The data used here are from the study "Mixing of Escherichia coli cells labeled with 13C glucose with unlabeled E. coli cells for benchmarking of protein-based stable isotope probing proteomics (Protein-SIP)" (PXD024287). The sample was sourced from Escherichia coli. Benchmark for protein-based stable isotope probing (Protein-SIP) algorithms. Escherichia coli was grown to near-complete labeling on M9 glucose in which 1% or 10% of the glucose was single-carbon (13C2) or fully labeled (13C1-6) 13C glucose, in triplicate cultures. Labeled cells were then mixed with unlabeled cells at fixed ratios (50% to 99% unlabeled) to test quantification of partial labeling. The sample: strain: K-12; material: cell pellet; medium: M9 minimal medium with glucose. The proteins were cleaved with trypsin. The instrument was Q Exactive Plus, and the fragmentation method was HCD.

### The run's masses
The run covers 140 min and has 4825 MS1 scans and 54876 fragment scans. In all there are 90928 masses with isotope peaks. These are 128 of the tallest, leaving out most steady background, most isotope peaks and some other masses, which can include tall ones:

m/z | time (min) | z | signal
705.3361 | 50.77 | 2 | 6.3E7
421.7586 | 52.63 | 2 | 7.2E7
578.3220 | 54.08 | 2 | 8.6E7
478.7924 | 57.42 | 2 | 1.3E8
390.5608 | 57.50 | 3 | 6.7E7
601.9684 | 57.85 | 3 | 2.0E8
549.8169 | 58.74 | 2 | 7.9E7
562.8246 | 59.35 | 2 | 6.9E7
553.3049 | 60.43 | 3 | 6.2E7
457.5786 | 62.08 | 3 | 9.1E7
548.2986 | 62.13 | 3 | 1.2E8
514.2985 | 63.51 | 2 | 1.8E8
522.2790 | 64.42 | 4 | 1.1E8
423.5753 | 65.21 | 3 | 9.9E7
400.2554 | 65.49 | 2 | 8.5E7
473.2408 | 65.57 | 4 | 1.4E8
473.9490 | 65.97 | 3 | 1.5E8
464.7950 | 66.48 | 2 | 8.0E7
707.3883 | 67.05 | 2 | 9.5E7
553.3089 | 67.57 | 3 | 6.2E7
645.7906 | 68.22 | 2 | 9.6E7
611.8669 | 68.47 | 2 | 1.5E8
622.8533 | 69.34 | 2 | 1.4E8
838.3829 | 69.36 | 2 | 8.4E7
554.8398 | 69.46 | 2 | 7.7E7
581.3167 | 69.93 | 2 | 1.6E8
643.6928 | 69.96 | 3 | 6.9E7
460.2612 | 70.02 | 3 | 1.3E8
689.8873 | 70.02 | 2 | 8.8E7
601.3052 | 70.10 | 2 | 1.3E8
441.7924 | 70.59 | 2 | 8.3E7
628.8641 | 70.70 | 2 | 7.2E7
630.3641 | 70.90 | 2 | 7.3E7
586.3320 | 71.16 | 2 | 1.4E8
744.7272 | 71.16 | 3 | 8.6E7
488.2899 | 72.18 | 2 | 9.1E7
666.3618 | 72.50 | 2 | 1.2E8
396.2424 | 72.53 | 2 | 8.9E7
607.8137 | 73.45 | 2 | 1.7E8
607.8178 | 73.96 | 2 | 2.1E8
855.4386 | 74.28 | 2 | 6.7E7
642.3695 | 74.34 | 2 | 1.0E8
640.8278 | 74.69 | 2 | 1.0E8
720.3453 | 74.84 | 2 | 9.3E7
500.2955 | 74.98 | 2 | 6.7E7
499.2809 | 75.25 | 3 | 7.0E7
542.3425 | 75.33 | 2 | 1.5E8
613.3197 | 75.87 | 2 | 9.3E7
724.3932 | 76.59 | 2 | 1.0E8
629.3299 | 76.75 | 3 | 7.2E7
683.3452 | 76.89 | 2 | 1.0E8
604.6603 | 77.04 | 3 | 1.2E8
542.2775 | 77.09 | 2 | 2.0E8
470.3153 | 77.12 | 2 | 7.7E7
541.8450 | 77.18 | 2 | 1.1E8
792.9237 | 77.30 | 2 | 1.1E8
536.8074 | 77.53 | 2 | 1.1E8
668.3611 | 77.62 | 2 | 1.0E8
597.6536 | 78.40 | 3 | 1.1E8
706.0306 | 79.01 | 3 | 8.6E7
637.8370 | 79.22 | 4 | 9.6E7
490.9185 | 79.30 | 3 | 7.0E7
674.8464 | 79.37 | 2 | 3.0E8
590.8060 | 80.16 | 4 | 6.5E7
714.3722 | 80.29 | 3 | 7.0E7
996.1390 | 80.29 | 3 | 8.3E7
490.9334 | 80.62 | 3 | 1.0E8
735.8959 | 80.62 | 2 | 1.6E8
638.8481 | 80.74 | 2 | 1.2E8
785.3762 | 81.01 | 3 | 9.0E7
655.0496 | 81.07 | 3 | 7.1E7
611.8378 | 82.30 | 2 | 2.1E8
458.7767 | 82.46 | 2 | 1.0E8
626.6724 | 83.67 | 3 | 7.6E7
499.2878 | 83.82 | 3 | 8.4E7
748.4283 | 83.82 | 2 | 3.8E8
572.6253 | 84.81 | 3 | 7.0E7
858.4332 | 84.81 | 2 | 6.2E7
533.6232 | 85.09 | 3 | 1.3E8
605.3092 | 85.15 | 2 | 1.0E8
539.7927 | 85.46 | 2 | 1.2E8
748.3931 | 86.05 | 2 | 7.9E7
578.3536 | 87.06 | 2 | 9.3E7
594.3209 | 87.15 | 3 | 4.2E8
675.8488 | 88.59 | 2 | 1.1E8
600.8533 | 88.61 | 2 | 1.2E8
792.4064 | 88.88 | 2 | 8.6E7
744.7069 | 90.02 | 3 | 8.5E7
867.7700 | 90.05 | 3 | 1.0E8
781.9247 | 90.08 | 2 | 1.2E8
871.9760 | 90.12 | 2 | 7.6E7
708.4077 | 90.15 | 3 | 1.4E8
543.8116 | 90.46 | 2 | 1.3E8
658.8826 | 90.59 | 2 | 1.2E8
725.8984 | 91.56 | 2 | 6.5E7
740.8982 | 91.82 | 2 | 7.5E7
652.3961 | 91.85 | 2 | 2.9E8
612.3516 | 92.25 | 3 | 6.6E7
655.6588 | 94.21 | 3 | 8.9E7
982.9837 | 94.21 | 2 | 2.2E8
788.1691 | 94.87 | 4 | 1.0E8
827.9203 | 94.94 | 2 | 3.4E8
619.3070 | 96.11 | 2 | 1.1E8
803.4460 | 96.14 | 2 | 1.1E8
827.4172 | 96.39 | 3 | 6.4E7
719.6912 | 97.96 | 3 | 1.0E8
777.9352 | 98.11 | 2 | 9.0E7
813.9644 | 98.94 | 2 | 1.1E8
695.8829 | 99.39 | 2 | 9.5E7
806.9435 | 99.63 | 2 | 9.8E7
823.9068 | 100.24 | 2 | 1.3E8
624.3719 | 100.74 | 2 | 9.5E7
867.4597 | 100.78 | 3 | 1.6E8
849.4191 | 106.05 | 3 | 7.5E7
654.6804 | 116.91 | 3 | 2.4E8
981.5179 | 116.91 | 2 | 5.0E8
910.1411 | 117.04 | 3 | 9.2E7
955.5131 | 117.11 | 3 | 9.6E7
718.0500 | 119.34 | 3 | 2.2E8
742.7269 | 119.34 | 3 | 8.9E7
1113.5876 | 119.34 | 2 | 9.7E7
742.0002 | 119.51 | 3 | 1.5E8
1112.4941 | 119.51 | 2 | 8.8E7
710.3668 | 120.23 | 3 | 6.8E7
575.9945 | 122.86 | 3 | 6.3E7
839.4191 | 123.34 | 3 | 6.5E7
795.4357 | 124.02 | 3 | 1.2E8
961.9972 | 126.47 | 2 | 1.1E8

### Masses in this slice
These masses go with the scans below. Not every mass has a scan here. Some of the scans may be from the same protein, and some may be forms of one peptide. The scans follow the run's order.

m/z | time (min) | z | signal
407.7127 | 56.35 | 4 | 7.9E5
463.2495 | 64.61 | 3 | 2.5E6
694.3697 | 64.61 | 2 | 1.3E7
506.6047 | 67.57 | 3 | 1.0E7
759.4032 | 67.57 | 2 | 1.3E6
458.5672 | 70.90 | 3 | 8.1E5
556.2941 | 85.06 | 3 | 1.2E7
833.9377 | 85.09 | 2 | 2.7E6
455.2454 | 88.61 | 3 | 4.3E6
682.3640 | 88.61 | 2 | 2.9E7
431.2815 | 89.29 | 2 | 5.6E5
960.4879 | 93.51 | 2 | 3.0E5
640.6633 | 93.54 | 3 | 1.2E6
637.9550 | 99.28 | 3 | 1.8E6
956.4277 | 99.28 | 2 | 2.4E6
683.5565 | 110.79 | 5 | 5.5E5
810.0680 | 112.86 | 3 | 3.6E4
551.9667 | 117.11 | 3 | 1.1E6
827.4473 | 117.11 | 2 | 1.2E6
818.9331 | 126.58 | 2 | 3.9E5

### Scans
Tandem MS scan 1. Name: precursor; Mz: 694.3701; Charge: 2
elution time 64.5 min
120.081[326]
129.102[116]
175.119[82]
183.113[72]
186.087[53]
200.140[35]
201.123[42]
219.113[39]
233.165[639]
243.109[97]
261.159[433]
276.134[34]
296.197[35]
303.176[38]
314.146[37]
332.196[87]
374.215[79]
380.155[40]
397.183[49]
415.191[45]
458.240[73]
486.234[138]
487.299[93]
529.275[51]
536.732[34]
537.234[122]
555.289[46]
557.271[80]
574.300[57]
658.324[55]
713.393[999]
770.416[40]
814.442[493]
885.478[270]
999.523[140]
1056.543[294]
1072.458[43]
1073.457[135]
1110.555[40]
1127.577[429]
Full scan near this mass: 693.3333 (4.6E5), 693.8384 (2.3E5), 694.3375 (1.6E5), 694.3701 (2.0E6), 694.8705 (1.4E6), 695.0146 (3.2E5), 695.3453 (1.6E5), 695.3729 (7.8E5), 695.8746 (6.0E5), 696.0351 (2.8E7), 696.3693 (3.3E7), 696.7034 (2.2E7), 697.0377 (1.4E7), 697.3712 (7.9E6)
Possible peptides: {"LFAGNATPELAQR": "very high, 99%"}
From: Ribose-phosphate pyrophosphokinase (prs, P0A719)
Marked peaks:
ion	m/z
y1	175.119
y2	303.176
y3	374.215
y4	487.299
y6	713.393
y7	814.442
y8	885.478
y9	999.523
y10	1056.543
y11	1127.577
b2	261.159
b3	332.196
b6	574.300
y11-NH3	1110.555
y11-H2O(2+)	555.289
b5-NH3	486.234
b6-NH3	557.271
b7-NH3	658.324
a2	233.165
int NA	186.087
int FA	219.113
int AGN	243.109
int FAG	276.134
int AGNA	314.146
F immonium	120.081

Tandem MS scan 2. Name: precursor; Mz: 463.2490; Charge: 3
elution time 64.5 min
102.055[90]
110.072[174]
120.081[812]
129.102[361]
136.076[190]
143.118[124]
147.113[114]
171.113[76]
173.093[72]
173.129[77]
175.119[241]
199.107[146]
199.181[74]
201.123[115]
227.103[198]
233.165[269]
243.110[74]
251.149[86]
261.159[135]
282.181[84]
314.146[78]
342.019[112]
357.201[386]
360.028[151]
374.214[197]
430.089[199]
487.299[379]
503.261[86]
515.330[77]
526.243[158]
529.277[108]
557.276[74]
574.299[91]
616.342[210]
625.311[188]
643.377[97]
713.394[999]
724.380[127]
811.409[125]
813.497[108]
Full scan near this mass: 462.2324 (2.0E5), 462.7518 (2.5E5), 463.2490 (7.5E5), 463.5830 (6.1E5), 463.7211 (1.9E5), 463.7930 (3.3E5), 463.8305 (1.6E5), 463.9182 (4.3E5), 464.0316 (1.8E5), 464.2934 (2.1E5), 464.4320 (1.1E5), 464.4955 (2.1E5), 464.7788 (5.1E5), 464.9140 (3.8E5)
Same neutral mass as scan 1, at another charge and at about the same time. The peaks in common include scan 1's b2, b6, y1, y3, y4 and y6.
Possible peptides: {"LFAGNATPELAQR": "very high, 99%"}
From: Ribose-phosphate pyrophosphokinase (prs, P0A719)
Marked peaks:
ion	m/z
y1	175.119
y3	374.214
y4	487.299
y5	616.342
y6	713.394
y6(2+)	357.201
b2	261.159
b5	503.261
b6	574.299
b6-NH3	557.276
a2	233.165
int TP-CO	171.113
int AT	173.093
int TP	199.107
int PE	227.103
int AGN	243.110
int AGNA	314.146
E immonium	102.055
F immonium	120.081

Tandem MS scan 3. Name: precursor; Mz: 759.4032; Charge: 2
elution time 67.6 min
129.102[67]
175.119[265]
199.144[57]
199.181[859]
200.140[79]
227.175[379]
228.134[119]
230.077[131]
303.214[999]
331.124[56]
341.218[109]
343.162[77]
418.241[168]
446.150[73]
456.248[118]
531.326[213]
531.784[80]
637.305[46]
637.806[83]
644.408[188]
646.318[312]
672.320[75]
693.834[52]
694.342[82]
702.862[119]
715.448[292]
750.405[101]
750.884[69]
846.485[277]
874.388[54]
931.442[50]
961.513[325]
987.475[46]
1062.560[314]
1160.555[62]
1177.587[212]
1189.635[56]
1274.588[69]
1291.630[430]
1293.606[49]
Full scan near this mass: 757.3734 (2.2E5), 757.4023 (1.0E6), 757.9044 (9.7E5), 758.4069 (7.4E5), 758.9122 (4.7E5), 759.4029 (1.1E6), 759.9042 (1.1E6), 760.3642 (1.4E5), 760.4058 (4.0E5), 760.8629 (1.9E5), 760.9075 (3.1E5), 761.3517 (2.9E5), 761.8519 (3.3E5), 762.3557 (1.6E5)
Possible peptides: {"LLNDTDMAIIDKR": "very high, 99%"}
From: Ribose-phosphate pyrophosphokinase (prs, P0A719)
Marked peaks:
ion	m/z
y1	175.119
y2	303.214
y3	418.241
y4	531.326
y5	644.408
y6	715.448
y7	846.485
y8	961.513
y9	1062.560
y9(2+)	531.784
y10	1177.587
y11	1291.630
y11(2+)	646.318
y12(2+)	702.862
b2	227.175
b3	341.218
b4	456.248
b6	672.320
b9	987.475
y10-NH3	1160.555
y11-NH3(2+)	637.806
y12-NH3(2+)	694.342
a2	199.181
precursor-H2O(2+)	750.405
precursor-NH3(2+)	750.884
int LN-CO	200.140
int LN	228.134
int ND	230.077
int NDT	331.124
int LND	343.162
int NDTD	446.150

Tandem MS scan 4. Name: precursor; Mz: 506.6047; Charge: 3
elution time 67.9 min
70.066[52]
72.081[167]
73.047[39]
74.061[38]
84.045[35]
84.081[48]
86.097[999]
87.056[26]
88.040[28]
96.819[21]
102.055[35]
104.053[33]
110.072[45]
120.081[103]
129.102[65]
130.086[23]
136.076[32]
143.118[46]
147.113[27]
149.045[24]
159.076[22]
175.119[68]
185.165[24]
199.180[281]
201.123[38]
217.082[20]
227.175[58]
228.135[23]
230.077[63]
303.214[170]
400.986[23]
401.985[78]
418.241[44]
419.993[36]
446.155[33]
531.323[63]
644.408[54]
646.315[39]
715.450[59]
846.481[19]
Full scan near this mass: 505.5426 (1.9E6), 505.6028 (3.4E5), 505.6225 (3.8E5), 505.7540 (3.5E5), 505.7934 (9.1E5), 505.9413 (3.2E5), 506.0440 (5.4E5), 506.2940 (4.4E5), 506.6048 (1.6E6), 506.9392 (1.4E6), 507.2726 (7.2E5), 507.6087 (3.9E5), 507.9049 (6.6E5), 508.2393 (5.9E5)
Same neutral mass as scan 3, at another charge and at about the same time. Recurring here: scan 3's y1, y2, y3, y4, y5, y6, y7 and y11(2+).
Possible peptides: {"LLNDTDMAIIDKR": "very high, 99%"}
From: Ribose-phosphate pyrophosphokinase (prs, P0A719)
Marked peaks:
ion	m/z
y1	175.119
y2	303.214
y3	418.241
y4	531.323
y5	644.408
y6	715.450
y7	846.481
y11(2+)	646.315
b2	227.175
a2	199.180
int DT	217.082
int LN	228.135
int ND	230.077
int NDTD	446.155
T immonium	74.061
K-NH3 immonium	84.081
L/I immonium	86.097
N immonium	87.056
D immonium	88.040
M immonium	104.053

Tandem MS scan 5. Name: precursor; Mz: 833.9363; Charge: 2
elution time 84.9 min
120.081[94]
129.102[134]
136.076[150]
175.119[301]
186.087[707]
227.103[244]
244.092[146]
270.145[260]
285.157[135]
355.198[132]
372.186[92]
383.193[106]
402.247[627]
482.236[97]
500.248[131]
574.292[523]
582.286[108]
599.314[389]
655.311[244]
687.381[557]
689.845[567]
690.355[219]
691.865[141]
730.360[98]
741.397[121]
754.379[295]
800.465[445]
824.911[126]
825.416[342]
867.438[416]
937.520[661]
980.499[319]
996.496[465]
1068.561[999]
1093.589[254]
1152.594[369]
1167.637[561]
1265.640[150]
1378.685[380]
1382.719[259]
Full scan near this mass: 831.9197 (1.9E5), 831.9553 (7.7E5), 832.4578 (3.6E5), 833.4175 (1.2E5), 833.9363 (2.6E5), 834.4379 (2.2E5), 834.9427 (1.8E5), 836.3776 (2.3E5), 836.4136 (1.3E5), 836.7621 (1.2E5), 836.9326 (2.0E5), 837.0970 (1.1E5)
Possible peptides: {"ANVSQVMHIIGDVAGR": "very high, 99%"}
From: Ribose-phosphate pyrophosphokinase (prs, P0A719)
Marked peaks:
ion	m/z
y1	175.119
y4	402.247
y6	574.292
y7	687.381
y8	800.465
y9	937.520
y10	1068.561
y11	1167.637
y13	1382.719
y13(2+)	691.865
y14(2+)	741.397
b2	186.087
b3	285.157
b4	372.186
b5	500.248
b6	599.314
b7	730.360
b9	980.499
b10	1093.589
b12	1265.640
b5-H2O	482.236
b6-NH3	582.286
precursor-NH3(2+)	825.416

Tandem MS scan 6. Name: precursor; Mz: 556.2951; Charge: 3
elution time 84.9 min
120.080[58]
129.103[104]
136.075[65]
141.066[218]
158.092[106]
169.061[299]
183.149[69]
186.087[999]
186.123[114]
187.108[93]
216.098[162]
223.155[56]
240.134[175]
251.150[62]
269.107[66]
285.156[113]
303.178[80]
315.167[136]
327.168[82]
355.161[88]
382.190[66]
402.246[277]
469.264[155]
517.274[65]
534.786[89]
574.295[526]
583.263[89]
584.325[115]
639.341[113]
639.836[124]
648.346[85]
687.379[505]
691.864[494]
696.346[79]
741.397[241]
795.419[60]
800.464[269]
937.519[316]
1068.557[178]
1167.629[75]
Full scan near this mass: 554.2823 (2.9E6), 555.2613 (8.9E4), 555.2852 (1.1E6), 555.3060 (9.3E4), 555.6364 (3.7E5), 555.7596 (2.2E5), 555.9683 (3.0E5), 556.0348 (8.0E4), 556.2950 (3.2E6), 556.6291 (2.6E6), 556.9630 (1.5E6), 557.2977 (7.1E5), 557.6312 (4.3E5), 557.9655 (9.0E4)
Same neutral mass as scan 5, at another charge and at about the same time. The peaks in common include scan 5's y6, y7, y8, y9, y10, y11, y13(2+) and y14(2+).
Possible peptides: {"ANVSQVMHIIGDVAGR": "very high, 99%"}
From: Ribose-phosphate pyrophosphokinase (prs, P0A719)
Marked peaks:
ion	m/z
y3	303.178
y4	402.246
y5	517.274
y6	574.295
y7	687.379
y8	800.464
y9	937.519
y9(2+)	469.264
y10	1068.557
y10(2+)	534.786
y11	1167.629
y11(2+)	584.325
y12(2+)	648.346
y13(2+)	691.864
y14(2+)	741.397
b2	186.087
b3	285.156
y12-H2O(2+)	639.341
y12-NH3(2+)	639.836
b2-NH3	169.061
b4-NH3	355.161
a2	158.092
int VS	187.108
int SQ	216.098
int HI-CO	223.155
int HI	251.150
int MH	269.107
int VSQ	315.167
int MHI	382.190

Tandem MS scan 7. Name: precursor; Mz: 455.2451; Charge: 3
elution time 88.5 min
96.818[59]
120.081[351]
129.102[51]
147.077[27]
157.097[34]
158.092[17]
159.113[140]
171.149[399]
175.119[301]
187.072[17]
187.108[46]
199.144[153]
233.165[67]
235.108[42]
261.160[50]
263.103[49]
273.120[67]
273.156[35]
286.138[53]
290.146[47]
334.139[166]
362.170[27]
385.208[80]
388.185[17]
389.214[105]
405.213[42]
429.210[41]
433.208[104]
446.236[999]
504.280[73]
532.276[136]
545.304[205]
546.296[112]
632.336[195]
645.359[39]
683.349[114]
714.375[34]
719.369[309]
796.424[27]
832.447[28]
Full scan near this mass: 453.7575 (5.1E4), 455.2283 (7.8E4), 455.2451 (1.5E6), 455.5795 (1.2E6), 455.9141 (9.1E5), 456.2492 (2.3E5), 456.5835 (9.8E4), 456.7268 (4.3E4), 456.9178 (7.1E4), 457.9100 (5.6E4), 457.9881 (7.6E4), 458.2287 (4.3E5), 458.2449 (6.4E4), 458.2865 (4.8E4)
Possible peptides: {"VVADFLSSVGVDR": "very high, 99%"}
From: Ribose-phosphate pyrophosphokinase (prs, P0A719)
Marked peaks:
ion	m/z
y1	175.119
y2	290.146
y3	389.214
y4	446.236
y5	545.304
y5(2+)	273.156
y6	632.336
y7	719.369
y8	832.447
b2	199.144
b4	385.208
b5	532.276
b6	645.359
y1-NH3	158.092
y2-NH3	273.120
y4-NH3	429.210
b7-H2O	714.375
a2	171.149
a5	504.280
int VG-CO	129.102
int VG	157.097
int SV-CO	159.113
int AD	187.072
int SV	187.108
int FL-CO	233.165
int DF-CO	235.108
int FL	261.160
int DF	263.103
int VAD	286.138
int ADF	334.139
int VADF	433.208
F immonium	120.081

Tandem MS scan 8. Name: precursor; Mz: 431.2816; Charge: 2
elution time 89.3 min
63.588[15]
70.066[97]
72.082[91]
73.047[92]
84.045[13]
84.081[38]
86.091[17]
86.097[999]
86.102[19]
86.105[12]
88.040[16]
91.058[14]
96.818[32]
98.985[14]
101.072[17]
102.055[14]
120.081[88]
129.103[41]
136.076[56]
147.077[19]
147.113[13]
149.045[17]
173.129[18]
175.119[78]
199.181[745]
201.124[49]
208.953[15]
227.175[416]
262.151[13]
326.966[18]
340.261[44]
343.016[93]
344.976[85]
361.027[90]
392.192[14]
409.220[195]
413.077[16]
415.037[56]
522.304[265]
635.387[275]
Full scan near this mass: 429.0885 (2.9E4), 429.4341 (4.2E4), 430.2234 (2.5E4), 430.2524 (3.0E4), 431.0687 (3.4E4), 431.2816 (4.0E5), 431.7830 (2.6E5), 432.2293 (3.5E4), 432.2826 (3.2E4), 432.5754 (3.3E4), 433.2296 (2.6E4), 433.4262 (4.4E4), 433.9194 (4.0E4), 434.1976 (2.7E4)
Possible peptides: {"LLLLFSR": "very high, 99%"}
From: Flagellar protein FliL (fliL, P0ABY0)
Marked peaks:
ion	m/z
y1	175.119
y2	262.151
y3	409.220
y4	522.304
y5	635.387
b2	227.175
b3	340.261
y3-NH3	392.192
a2	199.181
L/I immonium	86.097
F immonium	120.081

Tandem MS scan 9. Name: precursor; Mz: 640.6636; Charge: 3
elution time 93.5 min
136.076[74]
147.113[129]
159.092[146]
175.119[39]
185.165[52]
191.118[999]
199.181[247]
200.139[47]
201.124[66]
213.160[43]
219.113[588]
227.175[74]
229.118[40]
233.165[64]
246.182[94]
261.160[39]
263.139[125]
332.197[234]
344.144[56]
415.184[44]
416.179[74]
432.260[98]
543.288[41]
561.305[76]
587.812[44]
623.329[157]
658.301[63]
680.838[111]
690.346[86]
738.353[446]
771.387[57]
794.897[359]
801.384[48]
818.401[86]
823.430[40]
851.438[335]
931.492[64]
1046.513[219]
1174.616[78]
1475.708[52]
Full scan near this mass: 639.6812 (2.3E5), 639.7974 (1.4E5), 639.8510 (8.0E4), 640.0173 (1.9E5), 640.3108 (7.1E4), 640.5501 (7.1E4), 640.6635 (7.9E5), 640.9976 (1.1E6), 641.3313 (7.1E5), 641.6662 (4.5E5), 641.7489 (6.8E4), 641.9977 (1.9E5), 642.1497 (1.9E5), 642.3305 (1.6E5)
Possible peptides: {"AFLIDDAKDIQEEWVK": "very high, 99%"}
From: 4-hydroxy-3-methylbut-2-enyl diphosphate reductase (ispH, P62625)
Marked peaks:
ion	m/z
y1	147.113
y2	246.182
y3	432.260
y4	561.305
y5	690.346
y6	818.401
y7	931.492
y8	1046.513
y9	1174.616
y9(2+)	587.812
y10(2+)	623.329
y11(2+)	680.838
y12	1475.708
y12(2+)	738.353
y13(2+)	794.897
y14(2+)	851.438
b2	219.113
b3	332.197
y4-H2O	543.288
y6-NH3	801.384
a2	191.118
int LI-CO	199.181
int AK	200.139
int ID-CO	201.124
int LI	227.175
int ID	229.118
int FL-CO	233.165
int FL	261.160
int IDD	344.144
int IDDA	415.184
W immonium	159.092

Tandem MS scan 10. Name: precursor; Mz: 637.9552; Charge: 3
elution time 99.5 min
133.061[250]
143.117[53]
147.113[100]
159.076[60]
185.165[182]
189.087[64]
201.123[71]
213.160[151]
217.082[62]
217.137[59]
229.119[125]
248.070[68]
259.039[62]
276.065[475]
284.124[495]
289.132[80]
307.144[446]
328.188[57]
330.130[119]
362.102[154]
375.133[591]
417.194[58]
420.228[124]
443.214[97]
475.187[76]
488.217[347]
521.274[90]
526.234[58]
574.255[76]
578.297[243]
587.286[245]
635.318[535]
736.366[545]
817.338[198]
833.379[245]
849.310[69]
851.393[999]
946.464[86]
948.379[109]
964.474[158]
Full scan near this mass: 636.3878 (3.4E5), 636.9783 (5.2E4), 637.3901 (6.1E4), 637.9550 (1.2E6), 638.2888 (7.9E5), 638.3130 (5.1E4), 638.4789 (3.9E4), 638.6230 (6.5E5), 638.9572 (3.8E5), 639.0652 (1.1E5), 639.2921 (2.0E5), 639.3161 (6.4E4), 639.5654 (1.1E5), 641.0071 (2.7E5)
Possible peptides: {"DC(+57.02)VLVDDMIDTGGTLC(+57.02)K": "very high, 99%"}
From: Ribose-phosphate pyrophosphokinase (prs, P0A719)
Marked peaks:
ion	m/z
y1	147.113
y2	307.144
y3	420.228
y4	521.274
y5	578.297
y6	635.318
y7	736.366
y8	851.393
y9	964.474
b2	276.065
b3	375.133
b4	488.217
b5	587.286
b7	817.338
b8	948.379
y2-H2O	289.132
y8-H2O	833.379
y8-H2O(2+)	417.194
y9-H2O	946.464
a2	248.070
int TG	159.076
int VL-CO	185.165
int DT-CO	189.087
int ID-CO	201.123
int VL	213.160
int DT	217.082
int ID	229.119
int LVD	328.188
int VDD	330.130
int DDM	362.102
int LVDD	443.214
int DDMI	475.187

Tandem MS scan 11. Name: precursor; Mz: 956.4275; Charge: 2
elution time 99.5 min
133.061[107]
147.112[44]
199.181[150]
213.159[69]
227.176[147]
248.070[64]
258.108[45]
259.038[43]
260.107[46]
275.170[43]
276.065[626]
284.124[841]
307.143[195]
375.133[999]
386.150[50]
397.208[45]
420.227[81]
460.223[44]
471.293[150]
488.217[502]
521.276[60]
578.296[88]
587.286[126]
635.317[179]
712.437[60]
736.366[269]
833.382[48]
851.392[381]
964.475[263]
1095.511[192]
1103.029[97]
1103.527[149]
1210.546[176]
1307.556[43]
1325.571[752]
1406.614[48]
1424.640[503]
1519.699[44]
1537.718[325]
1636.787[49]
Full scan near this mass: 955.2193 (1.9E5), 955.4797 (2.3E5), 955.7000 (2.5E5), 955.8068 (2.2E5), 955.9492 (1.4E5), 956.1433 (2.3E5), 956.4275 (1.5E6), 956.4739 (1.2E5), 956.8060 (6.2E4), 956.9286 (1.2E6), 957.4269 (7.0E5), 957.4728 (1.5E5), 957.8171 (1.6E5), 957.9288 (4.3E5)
The same neutral mass as scan 10, at another charge and at about the same time. Shared peaks include scan 10's y2, y3, y4, y5, y6, y7, y8 and y9.
Possible peptides: {"DC(+57.02)VLVDDMIDTGGTLC(+57.02)K": "very high, 99%"}
From: Ribose-phosphate pyrophosphokinase (prs, P0A719)
Marked peaks:
ion	m/z
y1	147.112
y2	307.143
y3	420.227
y4	521.276
y5	578.296
y6	635.317
y7	736.366
y8	851.392
y9	964.475
y10	1095.511
y11	1210.546
y12	1325.571
y13	1424.640
y14	1537.718
y15	1636.787
b2	276.065
b3	375.133
b4	488.217
b5	587.286
y8-H2O	833.382
y12-H2O	1307.556
y14-H2O	1519.699
a2	248.070
a4	460.223
int VL	213.159
int C(+57.02)V	260.107

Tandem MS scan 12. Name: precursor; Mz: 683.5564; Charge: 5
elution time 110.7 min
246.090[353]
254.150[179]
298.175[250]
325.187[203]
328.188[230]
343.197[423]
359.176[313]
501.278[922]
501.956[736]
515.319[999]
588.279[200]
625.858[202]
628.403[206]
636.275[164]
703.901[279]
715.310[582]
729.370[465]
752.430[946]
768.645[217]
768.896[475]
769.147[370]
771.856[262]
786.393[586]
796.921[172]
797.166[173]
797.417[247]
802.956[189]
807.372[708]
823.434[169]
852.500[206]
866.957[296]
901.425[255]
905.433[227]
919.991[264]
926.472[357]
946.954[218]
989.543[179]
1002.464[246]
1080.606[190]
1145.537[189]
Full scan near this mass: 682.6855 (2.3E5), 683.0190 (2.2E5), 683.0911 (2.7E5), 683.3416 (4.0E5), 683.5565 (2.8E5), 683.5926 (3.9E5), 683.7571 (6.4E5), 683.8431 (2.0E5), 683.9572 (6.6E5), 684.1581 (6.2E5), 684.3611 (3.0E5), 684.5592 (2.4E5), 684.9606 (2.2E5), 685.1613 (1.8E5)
Possible peptides: unassigned
Part of the spectrum fits: NMITGAAQMDGAILVVAATDGPMPQTR, 4+, precursor 683.09. Ions: b2 246.090, b3 359.176, y4 501.278, b6 588.279, y6 729.370, y7 786.393, y8 901.425, y9 1002.464

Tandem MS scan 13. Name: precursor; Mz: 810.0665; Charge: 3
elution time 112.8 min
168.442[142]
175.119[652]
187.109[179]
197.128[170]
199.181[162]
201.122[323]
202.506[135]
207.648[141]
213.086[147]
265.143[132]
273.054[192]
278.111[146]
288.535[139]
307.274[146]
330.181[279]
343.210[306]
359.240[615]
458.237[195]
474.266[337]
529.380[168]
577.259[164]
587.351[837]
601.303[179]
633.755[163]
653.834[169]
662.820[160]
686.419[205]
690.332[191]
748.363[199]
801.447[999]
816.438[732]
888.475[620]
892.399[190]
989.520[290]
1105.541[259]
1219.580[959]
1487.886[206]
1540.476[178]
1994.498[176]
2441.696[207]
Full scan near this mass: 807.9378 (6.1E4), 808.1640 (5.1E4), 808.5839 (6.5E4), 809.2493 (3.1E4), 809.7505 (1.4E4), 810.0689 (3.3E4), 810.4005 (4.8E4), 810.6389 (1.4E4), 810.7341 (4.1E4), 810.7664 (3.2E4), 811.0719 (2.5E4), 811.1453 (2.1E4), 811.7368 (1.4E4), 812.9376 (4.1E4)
Possible peptides: {"LSFMTQTTLSVDDTSDVIDALR": "high, 90%"}
From: 4-hydroxy-3-methylbut-2-enyl diphosphate reductase (ispH, P62625)
Marked peaks:
ion	m/z
y1	175.119
y3	359.240
y4	474.266
y5	587.351
y6	686.419
y7	801.447
y8	888.475
y9	989.520
y11	1219.580
b2	201.122
y20-H2O(2+)	1105.541
b3-H2O	330.181
b6-H2O	690.332
int SV	187.109

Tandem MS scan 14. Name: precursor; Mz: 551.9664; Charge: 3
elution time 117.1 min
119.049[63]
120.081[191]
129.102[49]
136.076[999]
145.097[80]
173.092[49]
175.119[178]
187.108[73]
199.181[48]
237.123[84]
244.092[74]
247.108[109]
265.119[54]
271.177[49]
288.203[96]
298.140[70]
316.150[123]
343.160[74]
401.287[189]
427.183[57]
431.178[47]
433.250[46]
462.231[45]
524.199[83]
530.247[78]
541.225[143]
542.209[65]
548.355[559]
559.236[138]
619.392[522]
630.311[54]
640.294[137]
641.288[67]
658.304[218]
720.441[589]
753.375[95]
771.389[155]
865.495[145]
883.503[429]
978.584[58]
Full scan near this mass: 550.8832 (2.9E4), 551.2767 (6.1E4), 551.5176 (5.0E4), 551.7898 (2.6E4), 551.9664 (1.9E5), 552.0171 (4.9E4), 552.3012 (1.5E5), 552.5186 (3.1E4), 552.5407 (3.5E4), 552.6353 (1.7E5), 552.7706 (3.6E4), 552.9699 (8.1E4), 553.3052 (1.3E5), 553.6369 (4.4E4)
Possible peptides: {"QDVTDVLYTAFILR": "very high, 99%"}
From: Flagellar protein FliL (fliL, P0ABY0)
Marked peaks:
ion	m/z
y1	175.119
y2	288.203
y3	401.287
y4	548.355
y5	619.392
y6	720.441
y7	883.503
b2	244.092
b3	343.160
b5	559.236
b6	658.304
b7	771.389
y2-NH3	271.177
y7-H2O	865.495
y7-H2O(2+)	433.250
y8-H2O	978.584
b4-NH3	427.183
b5-H2O	541.225
b5-NH3	542.209
b6-H2O	640.294
b7-H2O	753.375
a6	630.311
int TA-CO	145.097
int TA	173.092
int YT-CO	237.123
int YT-H2O	247.108
int YT	265.119
int DVT-H2O	298.140
int DVT	316.150
int DVTD	431.178
F immonium	120.081
Y immonium	136.076

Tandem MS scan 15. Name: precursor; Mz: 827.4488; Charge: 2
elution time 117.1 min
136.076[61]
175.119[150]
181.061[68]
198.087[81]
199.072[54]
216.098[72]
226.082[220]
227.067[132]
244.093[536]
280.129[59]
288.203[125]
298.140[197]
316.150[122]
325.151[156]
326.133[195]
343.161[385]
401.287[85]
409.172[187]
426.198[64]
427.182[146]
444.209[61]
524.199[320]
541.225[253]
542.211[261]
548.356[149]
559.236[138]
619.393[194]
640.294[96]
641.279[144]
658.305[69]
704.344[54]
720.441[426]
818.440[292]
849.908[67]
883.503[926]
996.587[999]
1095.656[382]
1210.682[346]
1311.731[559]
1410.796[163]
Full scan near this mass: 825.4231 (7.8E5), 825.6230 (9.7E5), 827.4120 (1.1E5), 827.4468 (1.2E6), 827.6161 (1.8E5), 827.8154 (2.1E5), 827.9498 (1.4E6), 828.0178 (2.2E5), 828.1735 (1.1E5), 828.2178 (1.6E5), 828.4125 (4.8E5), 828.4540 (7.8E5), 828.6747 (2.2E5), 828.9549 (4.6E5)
Same neutral mass as scan 14, at another charge and at about the same time. Shared peaks include scan 14's b6, y1, y2, y3, y4, y5, y6 and y7.
Possible peptides: {"QDVTDVLYTAFILR": "very high, 99%"}
From: Flagellar protein FliL (fliL, P0ABY0)
Marked peaks:
ion	m/z
y1	175.119
y2	288.203
y3	401.287
y4	548.356
y5	619.393
y6	720.441
y7	883.503
y8	996.587
y9	1095.656
y10	1210.682
y11	1311.731
y12	1410.796
b2	244.093
b3	343.161
b4	444.209
b5	559.236
b6	658.305
b2-H2O	226.082
b2-NH3	227.067
b3-H2O	325.151
b3-NH3	326.133
b4-H2O	426.198
b4-NH3	427.182
b5-H2O	541.225
b5-NH3	542.211
b6-H2O	640.294
b6-NH3	641.279
a2	216.098
precursor-H2O(2+)	818.440
int DVT-H2O	298.140
int DVT	316.150
Y immonium	136.076

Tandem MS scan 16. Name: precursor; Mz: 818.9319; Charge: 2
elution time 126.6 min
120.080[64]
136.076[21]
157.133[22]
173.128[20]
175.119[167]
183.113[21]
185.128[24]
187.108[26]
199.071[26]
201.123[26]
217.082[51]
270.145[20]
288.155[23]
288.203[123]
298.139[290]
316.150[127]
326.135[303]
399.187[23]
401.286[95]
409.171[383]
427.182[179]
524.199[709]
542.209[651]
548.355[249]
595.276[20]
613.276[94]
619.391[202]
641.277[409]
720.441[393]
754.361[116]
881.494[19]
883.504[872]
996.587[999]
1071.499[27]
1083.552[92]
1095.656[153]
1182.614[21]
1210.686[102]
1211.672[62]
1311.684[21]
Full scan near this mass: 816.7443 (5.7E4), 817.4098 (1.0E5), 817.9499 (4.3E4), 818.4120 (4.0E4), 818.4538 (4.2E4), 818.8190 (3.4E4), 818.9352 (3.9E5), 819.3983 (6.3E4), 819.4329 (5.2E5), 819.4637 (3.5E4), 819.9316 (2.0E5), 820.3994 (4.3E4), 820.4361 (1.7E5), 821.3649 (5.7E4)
Against scan 14, the neutral mass is about 17.03 Da lighter. The peaks in common include scan 14's y1, y2, y3, y4, y5, y6 and y7. Shifted by that mass: that scan's b3 to 326.135, b5 to 542.209, b6 to 641.277, b7 to 754.361.
Possible peptides: {"(-17.03)-QDVTDVLYTAFILR": "very high, 99%"}
From: Flagellar protein FliL (fliL, P0ABY0)
Marked peaks:
ion	m/z
y1	175.119
y2	288.203
y3	401.286
y4	548.355
y5	619.391
y6	720.441
y7	883.504
y8	996.587
y9	1095.656
y10	1210.686
b3	326.135
b4	427.182
b5	542.209
b6	641.277
b7	754.361
b4-H2O	409.171
b5-H2O	524.199
b10-H2O	1071.499
a2	199.071
a3	298.139
a4	399.187
int VT-CO	173.128
int VT-H2O	183.113
int VT	201.123
int TD	217.082
int DVT	316.150
F immonium	120.080
Y immonium	136.076

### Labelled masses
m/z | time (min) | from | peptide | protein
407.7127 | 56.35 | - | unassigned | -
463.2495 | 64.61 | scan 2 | LFAGNATPELAQR | prs
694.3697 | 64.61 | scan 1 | LFAGNATPELAQR | prs
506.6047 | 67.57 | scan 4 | LLNDTDMAIIDKR | prs
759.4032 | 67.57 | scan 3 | LLNDTDMAIIDKR | prs
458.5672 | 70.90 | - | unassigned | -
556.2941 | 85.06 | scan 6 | ANVSQVMHIIGDVAGR | prs
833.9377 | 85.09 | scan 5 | ANVSQVMHIIGDVAGR | prs
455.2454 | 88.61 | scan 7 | VVADFLSSVGVDR | prs
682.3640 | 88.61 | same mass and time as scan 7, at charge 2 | VVADFLSSVGVDR | prs
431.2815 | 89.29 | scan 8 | LLLLFSR | fliL
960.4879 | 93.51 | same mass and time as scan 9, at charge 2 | AFLIDDAKDIQEEWVK | ispH
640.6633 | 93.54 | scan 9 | AFLIDDAKDIQEEWVK | ispH
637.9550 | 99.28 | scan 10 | DC(+57.02)VLVDDMIDTGGTLC(+57.02)K | prs
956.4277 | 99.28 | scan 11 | DC(+57.02)VLVDDMIDTGGTLC(+57.02)K | prs
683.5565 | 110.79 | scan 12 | unassigned | -
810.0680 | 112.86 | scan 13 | LSFMTQTTLSVDDTSDVIDALR | ispH
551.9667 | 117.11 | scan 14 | QDVTDVLYTAFILR | fliL
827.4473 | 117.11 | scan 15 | QDVTDVLYTAFILR | fliL
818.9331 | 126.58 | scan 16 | (-17.03)-QDVTDVLYTAFILR | fliL

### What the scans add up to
- Scans 1, 2, 3, 4, 5, 6, 7, 10 and 11: 5 peptides of Ribose-phosphate pyrophosphokinase (prs, P0A719). These scans cover residues 6-18, 112-124, 183-195 and 199-231 of its 315 residues.
- Scans 8, 14, 15 and 16: 2 peptides of Flagellar protein FliL (fliL, P0ABY0). These scans cover residues 101-107 and 141-154 of its 154 residues.
- Scans 9 and 13: 2 peptides of 4-hydroxy-3-methylbut-2-enyl diphosphate reductase (ispH, P62625). These scans cover residues 161-182 and 242-257 of its 316 residues.